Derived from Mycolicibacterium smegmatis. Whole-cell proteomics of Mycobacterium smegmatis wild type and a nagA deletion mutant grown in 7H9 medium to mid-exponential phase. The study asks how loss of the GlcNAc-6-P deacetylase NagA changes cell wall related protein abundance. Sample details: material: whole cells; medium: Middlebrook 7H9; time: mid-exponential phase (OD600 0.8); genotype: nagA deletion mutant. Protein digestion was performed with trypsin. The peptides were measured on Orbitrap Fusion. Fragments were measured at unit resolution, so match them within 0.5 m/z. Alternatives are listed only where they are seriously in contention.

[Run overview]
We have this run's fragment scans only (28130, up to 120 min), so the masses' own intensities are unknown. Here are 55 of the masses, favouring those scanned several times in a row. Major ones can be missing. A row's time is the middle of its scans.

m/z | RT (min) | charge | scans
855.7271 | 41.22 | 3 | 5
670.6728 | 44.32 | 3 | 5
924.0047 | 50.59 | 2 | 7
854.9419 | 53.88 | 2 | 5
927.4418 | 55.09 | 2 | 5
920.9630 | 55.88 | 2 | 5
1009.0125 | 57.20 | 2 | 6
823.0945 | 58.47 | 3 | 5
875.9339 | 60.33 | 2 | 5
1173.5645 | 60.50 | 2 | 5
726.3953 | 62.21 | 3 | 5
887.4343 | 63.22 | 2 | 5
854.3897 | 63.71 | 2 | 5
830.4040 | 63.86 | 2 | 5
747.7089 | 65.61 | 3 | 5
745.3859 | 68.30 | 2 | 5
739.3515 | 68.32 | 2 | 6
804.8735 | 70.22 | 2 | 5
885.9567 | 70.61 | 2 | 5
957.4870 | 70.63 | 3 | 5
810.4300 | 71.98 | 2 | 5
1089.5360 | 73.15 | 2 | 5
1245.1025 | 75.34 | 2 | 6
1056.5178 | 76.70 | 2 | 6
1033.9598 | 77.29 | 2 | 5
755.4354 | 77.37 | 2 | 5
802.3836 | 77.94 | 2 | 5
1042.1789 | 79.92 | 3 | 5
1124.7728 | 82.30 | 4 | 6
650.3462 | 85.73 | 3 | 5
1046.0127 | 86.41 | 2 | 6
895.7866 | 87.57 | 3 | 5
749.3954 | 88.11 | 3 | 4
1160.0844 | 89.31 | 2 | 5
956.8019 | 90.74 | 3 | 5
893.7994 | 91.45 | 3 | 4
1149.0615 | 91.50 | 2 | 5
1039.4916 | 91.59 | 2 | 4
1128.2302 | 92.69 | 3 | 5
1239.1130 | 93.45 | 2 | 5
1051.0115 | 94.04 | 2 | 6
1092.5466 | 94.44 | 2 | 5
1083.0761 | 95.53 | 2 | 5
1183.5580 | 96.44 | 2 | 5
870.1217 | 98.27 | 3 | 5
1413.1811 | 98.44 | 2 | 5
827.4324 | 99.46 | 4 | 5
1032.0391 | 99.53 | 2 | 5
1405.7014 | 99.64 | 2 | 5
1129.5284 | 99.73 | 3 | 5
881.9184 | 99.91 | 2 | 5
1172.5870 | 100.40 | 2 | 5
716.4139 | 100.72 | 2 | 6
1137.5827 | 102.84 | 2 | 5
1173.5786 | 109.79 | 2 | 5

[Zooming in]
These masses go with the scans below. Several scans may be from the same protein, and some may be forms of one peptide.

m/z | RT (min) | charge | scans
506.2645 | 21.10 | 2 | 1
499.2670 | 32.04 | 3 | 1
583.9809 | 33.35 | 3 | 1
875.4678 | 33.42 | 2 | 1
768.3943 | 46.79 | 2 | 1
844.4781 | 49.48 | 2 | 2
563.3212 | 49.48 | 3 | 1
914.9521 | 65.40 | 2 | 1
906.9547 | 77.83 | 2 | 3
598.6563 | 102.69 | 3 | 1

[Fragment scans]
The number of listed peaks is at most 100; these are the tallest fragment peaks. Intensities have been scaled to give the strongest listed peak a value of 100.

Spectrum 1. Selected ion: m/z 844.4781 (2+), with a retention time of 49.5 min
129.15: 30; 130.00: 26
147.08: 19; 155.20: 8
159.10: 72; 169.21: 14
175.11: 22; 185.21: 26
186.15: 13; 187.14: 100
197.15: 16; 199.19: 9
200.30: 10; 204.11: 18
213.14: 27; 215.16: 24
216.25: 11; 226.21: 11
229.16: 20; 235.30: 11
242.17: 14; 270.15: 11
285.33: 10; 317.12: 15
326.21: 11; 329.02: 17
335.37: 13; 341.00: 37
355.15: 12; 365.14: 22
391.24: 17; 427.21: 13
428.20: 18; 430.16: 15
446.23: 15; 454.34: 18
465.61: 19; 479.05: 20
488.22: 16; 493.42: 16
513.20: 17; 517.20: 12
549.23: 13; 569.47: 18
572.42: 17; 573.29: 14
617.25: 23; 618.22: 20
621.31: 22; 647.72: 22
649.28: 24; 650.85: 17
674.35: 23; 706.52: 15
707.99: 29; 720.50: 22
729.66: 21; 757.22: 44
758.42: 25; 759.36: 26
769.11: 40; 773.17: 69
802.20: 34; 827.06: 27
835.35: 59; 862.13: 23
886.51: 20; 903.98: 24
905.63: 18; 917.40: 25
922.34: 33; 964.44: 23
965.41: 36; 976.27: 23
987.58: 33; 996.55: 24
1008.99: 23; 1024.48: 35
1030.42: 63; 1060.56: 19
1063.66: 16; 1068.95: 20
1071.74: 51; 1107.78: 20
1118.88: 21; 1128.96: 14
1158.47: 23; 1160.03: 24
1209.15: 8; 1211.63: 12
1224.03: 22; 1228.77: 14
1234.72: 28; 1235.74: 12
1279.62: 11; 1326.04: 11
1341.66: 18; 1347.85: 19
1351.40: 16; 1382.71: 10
Annotated peaks: 147.08 = y1 +K; 773.17 = y7; 886.51 = y8 +L; 1234.72 = y11 +YNA; 1347.85 = y12 +I; 674.35 = y12 2+; 213.14 = b2 +VL; 341.00 = b3 +Q; 454.34 = b4 +I; 802.20 = b7 +YNA; 129.15 = y1-H2O; 317.12 = y3-H2O; 185.21 = a2; 617.25 = y6 or b5; 1071.74 = y10 or b9; 835.35 = p-H2O 2+; 1235.74 = y11 iso1
Sequences that fit: {"VLQIYNALRPNASTK": "99%"}
Source protein: Propanediol dehydratase small subunit (MSMEI_1509, I7FYE0)

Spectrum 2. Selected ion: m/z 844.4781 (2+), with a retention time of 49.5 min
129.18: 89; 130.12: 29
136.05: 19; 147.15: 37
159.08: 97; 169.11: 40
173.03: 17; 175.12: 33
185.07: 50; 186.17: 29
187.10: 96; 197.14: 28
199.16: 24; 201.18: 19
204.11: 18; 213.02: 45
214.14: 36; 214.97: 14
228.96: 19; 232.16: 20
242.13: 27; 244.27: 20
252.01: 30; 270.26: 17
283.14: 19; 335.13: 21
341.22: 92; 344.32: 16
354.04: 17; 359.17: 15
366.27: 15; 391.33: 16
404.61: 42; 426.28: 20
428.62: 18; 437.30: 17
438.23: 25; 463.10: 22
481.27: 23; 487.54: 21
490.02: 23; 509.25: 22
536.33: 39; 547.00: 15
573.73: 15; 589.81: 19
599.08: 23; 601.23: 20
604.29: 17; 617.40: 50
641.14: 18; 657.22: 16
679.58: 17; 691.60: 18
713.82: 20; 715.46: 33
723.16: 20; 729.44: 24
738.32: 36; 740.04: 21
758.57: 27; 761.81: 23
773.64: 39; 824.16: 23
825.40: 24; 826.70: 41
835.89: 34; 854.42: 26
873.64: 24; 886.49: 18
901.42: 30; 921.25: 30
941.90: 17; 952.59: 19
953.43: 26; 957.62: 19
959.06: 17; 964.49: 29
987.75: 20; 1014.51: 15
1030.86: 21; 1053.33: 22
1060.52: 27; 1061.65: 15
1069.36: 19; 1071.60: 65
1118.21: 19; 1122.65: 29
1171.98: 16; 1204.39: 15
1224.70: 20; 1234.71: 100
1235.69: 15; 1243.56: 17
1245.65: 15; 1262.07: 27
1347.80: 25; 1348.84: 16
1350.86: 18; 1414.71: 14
The same precursor as scan 1 and at about the same time. Recurring here: scan 1's b3, y1, y7, y8, y11 and y12.
Annotated peaks: 147.15 = y1 +K; 335.13 = y3 +ST; 773.64 = y7; 886.49 = y8 +L; 957.62 = y9 +A; 1071.60 = y10 +N; 1234.71 = y11 +Y; 1347.80 = y12 +I; 738.32 = y13 2+ +Q; 341.22 = b3 +VLQ; 129.18 = y1-H2O; 437.30 = b4-NH3; 185.07 = a2; 426.28 = a4; 536.33 = y10 2+ or b9 2+; 617.40 = y6 or b5; 835.89 = p-H2O 2+; 136.05 = Imm-Y; 1235.69 = y11 iso1; 1348.84 = y12 iso1
Sequences that fit: {"VLQIYNALRPNASTK": "99%"}
Source protein: Propanediol dehydratase small subunit (MSMEI_1509, I7FYE0)

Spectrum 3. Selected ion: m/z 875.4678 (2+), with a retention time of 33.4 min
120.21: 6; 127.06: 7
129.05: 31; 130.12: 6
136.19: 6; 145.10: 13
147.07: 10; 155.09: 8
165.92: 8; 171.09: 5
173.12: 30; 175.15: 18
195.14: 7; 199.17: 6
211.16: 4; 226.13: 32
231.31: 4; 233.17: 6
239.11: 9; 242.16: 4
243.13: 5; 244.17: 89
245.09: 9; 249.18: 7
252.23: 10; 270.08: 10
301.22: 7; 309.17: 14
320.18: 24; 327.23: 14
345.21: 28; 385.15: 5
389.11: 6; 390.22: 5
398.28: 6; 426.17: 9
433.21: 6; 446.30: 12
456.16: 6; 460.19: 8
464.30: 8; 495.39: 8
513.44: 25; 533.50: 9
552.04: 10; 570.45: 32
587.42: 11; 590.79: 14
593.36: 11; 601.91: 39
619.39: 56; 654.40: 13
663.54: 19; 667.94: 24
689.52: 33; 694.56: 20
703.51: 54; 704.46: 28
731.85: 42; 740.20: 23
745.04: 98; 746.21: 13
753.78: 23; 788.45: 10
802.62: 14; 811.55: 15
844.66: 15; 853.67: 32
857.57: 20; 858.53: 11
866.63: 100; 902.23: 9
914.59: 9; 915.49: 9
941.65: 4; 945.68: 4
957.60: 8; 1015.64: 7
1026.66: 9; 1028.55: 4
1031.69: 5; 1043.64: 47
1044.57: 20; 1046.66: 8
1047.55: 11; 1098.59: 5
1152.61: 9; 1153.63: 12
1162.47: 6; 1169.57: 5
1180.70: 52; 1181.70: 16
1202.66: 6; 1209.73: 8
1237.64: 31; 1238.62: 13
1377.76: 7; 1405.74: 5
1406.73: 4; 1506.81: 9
Annotated peaks: 147.07 = y1 +K; 244.17 = y2 +P; 345.21 = y3 +T; 513.44 = y5 +PA; 570.45 = y6 +G; 1046.66 = y10; 1202.66 = y11 +R; 601.91 = y11 2+; 173.12 = b2 +TA; 320.18 = b3 +F; 433.21 = b4 +I; 704.46 = b6 +DR; 914.59 = b8 +PL; 1043.64 = b9 +E; 1180.70 = b10 +H; 1237.64 = b11 +G; 619.39 = b11 2+; 667.94 = b12 2+ +P; 1405.74 = b13 +A; 703.51 = b13 2+; 1506.81 = b14 +T; 802.62 = b15 2+ +P; 129.05 = y1-H2O; 226.13 = y2-H2O; 327.23 = y3-H2O; 398.28 = y4-H2O; 495.39 = y5-H2O; 1028.55 = y10-H2O; 155.09 = b2-H2O; 1026.66 = b9-NH3; 145.10 = a2; 1015.64 = a9; 1209.73 = a11; 1377.76 = a13; 866.63 = p-H2O 2+; 120.21 = Imm-F; 1044.57 = b9 iso1; 1181.70 = b10 iso1; 1238.62 = b11 iso1; 1406.73 = b13 iso1
Sequences that fit: {"TAFIDRPLEHGPATPK": "99%"}
Source protein: Haloacid dehalogenase, type II (MSMEI_3369, I7G1X4)

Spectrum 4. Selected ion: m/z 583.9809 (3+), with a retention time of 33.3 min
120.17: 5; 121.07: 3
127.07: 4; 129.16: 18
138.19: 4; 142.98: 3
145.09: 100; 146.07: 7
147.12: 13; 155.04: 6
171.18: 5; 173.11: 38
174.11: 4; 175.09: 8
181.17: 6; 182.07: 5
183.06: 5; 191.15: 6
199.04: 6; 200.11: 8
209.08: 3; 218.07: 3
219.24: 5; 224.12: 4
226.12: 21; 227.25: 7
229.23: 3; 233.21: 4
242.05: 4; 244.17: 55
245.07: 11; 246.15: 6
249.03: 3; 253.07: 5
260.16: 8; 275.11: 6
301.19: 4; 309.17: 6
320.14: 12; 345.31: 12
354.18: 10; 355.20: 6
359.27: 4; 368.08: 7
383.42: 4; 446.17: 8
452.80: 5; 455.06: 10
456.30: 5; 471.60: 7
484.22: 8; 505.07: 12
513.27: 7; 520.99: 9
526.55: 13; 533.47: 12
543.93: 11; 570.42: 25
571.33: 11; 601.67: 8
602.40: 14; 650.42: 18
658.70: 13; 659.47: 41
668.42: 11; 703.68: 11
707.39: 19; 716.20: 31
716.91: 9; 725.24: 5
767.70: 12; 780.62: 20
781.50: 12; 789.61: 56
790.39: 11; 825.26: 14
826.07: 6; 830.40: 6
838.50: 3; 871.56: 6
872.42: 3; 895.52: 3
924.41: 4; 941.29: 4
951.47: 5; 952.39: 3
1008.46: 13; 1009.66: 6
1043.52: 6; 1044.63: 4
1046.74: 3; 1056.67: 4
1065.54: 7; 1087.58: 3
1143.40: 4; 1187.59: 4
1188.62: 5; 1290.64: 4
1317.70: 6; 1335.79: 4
Same neutral mass as scan 3, in a different charge state and at about the same time. Shared peaks include that scan's b9, b13 2+, y1, y2, y3, y5, y6 and y11 2+.
Annotated peaks: 147.12 = y1 +K; 244.17 = y2 +P; 345.31 = y3 +T; 513.27 = y5 +PA; 570.42 = y6 +G; 707.39 = y7 +H; 354.18 = y7 2+; 601.67 = y11 2+; 1317.70 = y12 +D; 659.47 = y12 2+; 716.20 = y13 2+ +I; 789.61 = y14 2+ +F; 825.26 = y15 2+ +A; 173.11 = b2 +TA; 320.14 = b3 +F; 1043.52 = b9; 703.68 = b13 2+; 129.16 = y1-H2O; 226.12 = y2-H2O; 650.42 = y12-H2O 2+; 780.62 = y14-H2O 2+; 155.04 = b2-H2O; 145.09 = a2; 120.17 = Imm-F; 571.33 = y6 iso1; 1044.63 = b9 iso1
Sequences that fit: {"TAFIDRPLEHGPATPK": "99%"}
Source protein: Haloacid dehalogenase, type II (MSMEI_3369, I7G1X4)

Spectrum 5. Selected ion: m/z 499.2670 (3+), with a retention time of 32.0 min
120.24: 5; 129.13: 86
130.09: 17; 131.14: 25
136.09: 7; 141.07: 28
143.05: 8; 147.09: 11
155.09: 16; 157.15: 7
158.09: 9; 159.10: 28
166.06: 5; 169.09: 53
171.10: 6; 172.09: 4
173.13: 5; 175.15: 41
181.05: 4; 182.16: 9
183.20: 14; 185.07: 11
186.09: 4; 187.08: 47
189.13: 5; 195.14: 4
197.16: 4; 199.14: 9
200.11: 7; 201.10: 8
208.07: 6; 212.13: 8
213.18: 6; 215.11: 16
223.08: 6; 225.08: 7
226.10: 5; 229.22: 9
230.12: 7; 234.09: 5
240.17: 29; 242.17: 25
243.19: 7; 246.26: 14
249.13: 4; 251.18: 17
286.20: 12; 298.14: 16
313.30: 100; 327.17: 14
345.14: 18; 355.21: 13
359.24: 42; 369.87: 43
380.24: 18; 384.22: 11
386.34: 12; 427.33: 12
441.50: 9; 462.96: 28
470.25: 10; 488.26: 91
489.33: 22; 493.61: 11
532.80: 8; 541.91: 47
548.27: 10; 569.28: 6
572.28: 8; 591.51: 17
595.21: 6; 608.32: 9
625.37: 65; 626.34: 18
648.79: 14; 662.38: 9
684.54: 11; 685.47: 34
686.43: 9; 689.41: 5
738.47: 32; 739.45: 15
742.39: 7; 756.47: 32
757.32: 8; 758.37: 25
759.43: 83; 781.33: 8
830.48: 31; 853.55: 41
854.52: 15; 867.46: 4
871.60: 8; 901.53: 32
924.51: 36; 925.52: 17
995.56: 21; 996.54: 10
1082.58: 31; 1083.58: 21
Annotated peaks: 175.15 = y1 +R; 246.26 = y2 +A; 359.24 = y3 +L; 488.26 = y4 +E; 625.37 = y5 +H; 738.47 = y6 +L; 369.87 = y6 2+; 853.55 = y7 +D; 924.51 = y8 +A; 462.96 = y8 2+; 995.56 = y9 +A; 1082.58 = y10 +S; 541.91 = y10 2+; 591.51 = y11 2+ +V; 648.79 = y12 2+ +D; 684.54 = y13 2+ +A; 251.18 = b5 2+; 572.28 = b6 +A; 758.37 = b8 +AD; 871.60 = b9 +L; 569.28 = b11 2+ +HE; 157.15 = y1-H2O; 470.25 = y4-H2O; 608.32 = y5-NH3; 182.16 = b2-H2O; 298.14 = b3-NH3; 158.09 = y1-NH3 or b3 2+; 313.30 = y5 2+ or b7-H2O 2+; 427.33 = y7 2+ or b9-H2O 2+; 493.61 = p-H2O 3+; 489.33 = y4 iso1; 626.34 = y5 iso1; 739.45 = y6 iso1; 854.52 = y7 iso1; 925.52 = y8 iso1; 996.54 = y9 iso1; 1083.58 = y10 iso1
Sequences that fit: {"KADVSAADLHELAR": "99%"}
Source protein: Haloacid dehalogenase, type II (MSMEI_3369, I7G1X4)

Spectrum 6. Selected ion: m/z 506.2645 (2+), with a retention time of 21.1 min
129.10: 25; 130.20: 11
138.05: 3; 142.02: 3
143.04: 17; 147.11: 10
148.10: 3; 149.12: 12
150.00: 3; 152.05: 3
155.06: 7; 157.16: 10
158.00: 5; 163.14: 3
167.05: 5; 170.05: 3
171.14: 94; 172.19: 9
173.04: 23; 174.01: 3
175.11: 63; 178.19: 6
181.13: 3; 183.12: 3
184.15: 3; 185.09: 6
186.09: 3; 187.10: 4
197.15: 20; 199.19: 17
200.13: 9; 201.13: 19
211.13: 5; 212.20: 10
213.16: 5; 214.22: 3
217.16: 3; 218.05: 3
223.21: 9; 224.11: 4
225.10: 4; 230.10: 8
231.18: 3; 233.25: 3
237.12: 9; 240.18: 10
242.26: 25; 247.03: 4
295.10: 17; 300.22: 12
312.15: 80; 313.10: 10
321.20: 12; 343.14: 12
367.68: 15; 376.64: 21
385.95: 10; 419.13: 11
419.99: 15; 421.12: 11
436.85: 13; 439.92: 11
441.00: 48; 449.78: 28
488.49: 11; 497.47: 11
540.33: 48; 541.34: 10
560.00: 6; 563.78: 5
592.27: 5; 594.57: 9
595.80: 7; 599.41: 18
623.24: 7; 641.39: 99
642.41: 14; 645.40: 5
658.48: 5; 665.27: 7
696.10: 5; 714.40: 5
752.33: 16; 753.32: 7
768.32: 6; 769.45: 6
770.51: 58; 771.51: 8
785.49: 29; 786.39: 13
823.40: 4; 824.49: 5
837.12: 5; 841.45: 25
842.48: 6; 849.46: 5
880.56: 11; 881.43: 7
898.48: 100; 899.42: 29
Annotated peaks: 175.11 = y1 +R; 312.15 = y2 +H; 540.33 = y4 +VE; 641.39 = y5 +T; 321.20 = y5 2+; 770.51 = y6 +E; 385.95 = y6 2+; 841.45 = y7 +A; 898.48 = y8 +G; 449.78 = y8 2+; 171.14 = b2 +LG; 242.26 = b3 +A; 157.16 = y1-H2O; 823.40 = y7-H2O; 824.49 = y7-NH3; 497.47 = p-H2O 2+; 541.34 = y4 iso1; 642.41 = y5 iso1; 771.51 = y6 iso1; 842.48 = y7 iso1; 899.42 = y8 iso1
Sequences that fit: {"LGAETVEHR": "99%"}
Source protein: DNA-binding protein (MSMEI_0079, I7G166)

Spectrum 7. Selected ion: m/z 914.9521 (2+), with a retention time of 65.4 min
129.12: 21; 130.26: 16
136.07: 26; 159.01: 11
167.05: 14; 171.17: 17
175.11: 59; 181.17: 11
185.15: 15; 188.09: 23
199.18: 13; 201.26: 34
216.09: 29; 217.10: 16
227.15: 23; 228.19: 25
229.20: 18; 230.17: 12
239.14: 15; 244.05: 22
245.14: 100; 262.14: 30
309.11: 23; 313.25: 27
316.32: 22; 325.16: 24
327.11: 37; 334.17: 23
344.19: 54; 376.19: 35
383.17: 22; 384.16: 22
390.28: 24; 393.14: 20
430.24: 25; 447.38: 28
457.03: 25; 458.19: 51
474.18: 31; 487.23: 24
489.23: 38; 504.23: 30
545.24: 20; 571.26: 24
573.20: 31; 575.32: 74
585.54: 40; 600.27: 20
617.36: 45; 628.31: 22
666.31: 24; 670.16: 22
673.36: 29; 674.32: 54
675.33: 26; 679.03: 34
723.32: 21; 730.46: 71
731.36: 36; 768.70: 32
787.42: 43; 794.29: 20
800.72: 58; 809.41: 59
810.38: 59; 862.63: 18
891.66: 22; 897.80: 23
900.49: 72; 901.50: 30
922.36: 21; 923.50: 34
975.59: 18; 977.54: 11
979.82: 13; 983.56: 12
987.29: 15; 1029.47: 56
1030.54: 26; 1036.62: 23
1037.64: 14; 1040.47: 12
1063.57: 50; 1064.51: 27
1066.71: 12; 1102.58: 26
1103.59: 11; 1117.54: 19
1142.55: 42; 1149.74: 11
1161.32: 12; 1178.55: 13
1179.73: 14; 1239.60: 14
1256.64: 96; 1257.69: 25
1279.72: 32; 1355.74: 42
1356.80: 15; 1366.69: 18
Annotated peaks: 175.11 = y1 +R; 390.28 = y3 +NT; 504.23 = y4 +N; 575.32 = y5 +A; 674.32 = y6 +V; 787.42 = y7 +L; 458.19 = y8 2+ +Q; 1029.47 = y9 +N; 1142.55 = y10 +I; 1256.64 = y11 +N; 1355.74 = y12 +V; 800.72 = y14 2+ +PM[Oxidation]; 327.11 = b3 +NDP; 474.18 = b4 +M[Oxidation]; 573.20 = b5 +V; 487.23 = y4-NH3; 1239.60 = y11-NH3; 309.11 = b3-H2O; 457.03 = b4-NH3; 670.16 = b6-NH3; 545.24 = a5; 675.33 = y6 iso1; 1030.54 = y9 iso1; 1257.69 = y11 iso1; 1356.80 = y12 iso1
Sequences that fit: {"NDPM[Oxidation]VNINQLVANNTR": "99%"}
Source protein: Secreted antigen 85-C FbpC (fbpC, I7G354)

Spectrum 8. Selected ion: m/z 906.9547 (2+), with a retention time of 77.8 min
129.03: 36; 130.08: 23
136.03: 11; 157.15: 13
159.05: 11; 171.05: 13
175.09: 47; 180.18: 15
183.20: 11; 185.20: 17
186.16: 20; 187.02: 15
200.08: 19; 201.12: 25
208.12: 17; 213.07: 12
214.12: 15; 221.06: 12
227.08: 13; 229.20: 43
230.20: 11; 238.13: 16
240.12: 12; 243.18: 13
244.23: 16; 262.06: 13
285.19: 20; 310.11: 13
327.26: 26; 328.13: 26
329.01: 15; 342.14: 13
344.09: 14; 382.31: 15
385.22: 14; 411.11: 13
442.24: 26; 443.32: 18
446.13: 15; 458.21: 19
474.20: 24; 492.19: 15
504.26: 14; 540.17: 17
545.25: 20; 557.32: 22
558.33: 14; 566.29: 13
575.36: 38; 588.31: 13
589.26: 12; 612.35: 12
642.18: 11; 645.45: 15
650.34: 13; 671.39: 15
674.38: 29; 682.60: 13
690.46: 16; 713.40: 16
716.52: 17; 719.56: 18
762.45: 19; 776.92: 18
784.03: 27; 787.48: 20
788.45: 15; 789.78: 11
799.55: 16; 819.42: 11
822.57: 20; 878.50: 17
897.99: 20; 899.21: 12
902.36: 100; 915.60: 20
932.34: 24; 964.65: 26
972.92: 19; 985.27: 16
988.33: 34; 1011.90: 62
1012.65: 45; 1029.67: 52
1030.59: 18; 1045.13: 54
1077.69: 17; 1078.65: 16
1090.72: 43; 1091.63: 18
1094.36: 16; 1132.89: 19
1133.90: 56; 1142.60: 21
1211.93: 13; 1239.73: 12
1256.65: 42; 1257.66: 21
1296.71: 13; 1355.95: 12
Against scan 7, this peptide measures about 15.99 Da lighter. The peaks in common include scan 7's y4, y5, y6, y7, y9, y10, y11 and y12. Moved by the same mass: that scan's b4 to 458.21, b5 to 557.32.
Annotated peaks: 175.09 = y1 +R; 504.26 = y4 +NNT; 575.36 = y5 +A; 674.38 = y6 +V; 787.48 = y7 +L; 915.60 = y8 +Q; 1029.67 = y9 +N; 1142.60 = y10 +I; 1256.65 = y11 +N; 1355.95 = y12 +V; 327.26 = b3 +NDP; 458.21 = b4 +M; 557.32 = b5 +V; 671.39 = b6 +N; 157.15 = y1-H2O; 213.07 = b2-NH3; 310.11 = b3-NH3; 540.17 = b5-NH3; 897.99 = p-H2O 2+; 1030.59 = y9 iso1; 1257.66 = y11 iso1
Sequences that fit: {"NDPMVNINQLVANNTR": "99%"}
Source protein: Secreted antigen 85-C FbpC (fbpC, I7G354)

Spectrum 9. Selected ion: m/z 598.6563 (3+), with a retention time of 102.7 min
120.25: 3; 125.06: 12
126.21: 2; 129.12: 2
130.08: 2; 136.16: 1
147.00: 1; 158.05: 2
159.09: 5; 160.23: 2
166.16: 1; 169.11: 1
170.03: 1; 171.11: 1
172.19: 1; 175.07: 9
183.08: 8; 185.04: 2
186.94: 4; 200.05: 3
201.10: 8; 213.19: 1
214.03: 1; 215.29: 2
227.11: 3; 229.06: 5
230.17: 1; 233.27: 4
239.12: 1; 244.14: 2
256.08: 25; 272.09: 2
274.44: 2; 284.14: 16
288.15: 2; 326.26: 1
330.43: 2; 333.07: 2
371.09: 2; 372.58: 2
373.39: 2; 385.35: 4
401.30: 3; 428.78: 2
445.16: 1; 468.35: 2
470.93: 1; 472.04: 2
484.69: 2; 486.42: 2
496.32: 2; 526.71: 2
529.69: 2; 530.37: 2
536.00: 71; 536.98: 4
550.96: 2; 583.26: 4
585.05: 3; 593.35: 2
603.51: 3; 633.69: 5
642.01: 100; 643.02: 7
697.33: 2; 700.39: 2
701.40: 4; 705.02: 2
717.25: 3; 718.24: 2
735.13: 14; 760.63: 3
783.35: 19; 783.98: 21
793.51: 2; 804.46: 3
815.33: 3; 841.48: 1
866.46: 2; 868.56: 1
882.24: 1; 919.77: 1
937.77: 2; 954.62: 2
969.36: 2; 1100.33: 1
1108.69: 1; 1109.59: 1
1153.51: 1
Annotated peaks: 175.07 = y1 +R; 288.15 = y2 +L; 401.30 = y3 +L; 530.37 = y4 +E; 700.39 = y6 +GL; 815.33 = y7 +D; 536.00 = y9 2+ +VR; 593.35 = y10 2+ +D; 642.01 = y11 2+ +P; 735.13 = y12 2+ +W; 783.35 = y13 2+ +P; 229.06 = b2 +LD; 159.09 = Imm-W
Sequences that fit: {"LDPWPDVRDGLELLR": "99%"}
Source protein: Haloacid dehalogenase, type II (MSMEI_3369, I7G1X4)

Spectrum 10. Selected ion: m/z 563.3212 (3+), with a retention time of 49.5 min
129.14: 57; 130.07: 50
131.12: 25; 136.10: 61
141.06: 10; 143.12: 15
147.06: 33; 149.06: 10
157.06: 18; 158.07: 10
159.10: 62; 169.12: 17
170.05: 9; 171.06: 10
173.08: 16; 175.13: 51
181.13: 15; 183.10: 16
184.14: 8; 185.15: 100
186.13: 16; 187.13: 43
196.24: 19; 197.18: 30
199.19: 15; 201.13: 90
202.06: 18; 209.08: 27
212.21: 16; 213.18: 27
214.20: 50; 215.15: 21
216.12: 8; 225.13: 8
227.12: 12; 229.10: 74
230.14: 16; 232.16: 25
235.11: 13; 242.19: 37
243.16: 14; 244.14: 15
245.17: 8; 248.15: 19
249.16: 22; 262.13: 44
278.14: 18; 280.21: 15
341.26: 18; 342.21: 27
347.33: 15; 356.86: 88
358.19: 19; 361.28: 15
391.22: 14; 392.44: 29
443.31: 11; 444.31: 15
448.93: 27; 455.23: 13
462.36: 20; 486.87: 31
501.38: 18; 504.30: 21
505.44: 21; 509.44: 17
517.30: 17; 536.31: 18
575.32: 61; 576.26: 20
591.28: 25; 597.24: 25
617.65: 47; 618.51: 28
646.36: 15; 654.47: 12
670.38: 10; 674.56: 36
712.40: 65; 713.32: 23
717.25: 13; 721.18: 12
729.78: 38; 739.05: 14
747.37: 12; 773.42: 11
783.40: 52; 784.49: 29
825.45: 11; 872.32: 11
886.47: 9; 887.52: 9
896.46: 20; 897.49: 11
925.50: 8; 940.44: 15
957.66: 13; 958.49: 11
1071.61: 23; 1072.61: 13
Annotated peaks: 147.06 = y1 +K; 957.66 = y9; 674.56 = y12 2+ +IYN; 721.18 = b13 2+; 617.65 = y6 or b5; 136.10 = Imm-Y
Sequences that fit: {"VLQIYNALRPNASTK": "99%"}
Source protein: Propanediol dehydratase small subunit (MSMEI_1509, I7FYE0)

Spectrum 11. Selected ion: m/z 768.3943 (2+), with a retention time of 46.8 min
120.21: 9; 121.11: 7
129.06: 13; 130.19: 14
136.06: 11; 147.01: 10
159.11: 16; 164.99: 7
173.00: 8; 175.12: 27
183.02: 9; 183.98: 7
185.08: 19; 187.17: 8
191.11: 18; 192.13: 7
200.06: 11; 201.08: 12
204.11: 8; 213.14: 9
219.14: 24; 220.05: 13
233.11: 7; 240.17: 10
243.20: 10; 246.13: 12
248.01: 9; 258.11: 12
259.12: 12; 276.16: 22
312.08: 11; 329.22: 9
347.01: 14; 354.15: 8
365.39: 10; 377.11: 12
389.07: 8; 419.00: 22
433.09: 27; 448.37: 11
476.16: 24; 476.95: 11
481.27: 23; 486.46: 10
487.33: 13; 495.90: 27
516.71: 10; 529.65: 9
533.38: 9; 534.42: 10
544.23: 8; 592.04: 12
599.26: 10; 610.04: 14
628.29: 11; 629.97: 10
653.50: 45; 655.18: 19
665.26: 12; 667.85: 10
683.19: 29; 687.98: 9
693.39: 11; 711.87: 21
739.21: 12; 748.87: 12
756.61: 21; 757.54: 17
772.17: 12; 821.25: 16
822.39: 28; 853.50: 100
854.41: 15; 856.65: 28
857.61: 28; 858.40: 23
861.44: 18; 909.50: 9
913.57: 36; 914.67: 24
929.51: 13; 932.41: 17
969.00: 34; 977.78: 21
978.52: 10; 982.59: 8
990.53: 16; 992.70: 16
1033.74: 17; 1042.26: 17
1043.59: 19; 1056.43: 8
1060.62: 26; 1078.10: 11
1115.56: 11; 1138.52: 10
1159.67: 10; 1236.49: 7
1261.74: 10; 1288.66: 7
Annotated peaks: 175.12 = y1 +R; 628.29 = y6; 853.50 = y8 +PQ; 990.53 = y9 +H; 610.04 = y11 2+ +DI; 433.09 = b4; 683.19 = b6 +IH; 185.08 = b2-H2O; 665.26 = b6-H2O; 655.18 = a6; 854.41 = y8 iso1
Sequences that fit: {"SDDDIHPQVAAVLR": "99%"}
Source protein: DNA-binding protein (MSMEI_0079, I7G166)

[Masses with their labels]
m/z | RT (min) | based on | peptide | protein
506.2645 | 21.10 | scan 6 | LGAETVEHR | DNA-binding protein (I7G166)
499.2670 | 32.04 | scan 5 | KADVSAADLHELAR | Haloacid dehalogenase, type II (I7G1X4)
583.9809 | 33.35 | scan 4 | TAFIDRPLEHGPATPK | Haloacid dehalogenase, type II (I7G1X4)
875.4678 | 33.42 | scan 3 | TAFIDRPLEHGPATPK | Haloacid dehalogenase, type II (I7G1X4)
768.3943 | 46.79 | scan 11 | SDDDIHPQVAAVLR | DNA-binding protein (I7G166)
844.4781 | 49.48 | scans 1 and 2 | VLQIYNALRPNASTK | Propanediol dehydratase small subunit (I7FYE0)
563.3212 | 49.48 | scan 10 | VLQIYNALRPNASTK | Propanediol dehydratase small subunit (I7FYE0)
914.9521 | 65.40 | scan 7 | NDPM[Oxidation]VNINQLVANNTR | fbpC
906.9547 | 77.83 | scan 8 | NDPMVNINQLVANNTR | fbpC
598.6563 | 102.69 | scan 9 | LDPWPDVRDGLELLR | Haloacid dehalogenase, type II (I7G1X4)

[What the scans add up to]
- Scans 3, 4, 5 and 9: 3 peptides of Haloacid dehalogenase, type II (MSMEI_3369, I7G1X4). These scans cover residues 96-110, 190-205 and 210-223 of its 231 residues.
- Scans 6 and 11: 2 peptides of DNA-binding protein (MSMEI_0079, I7G166). These scans cover residues 2-15 and 67-75 of its 110 residues.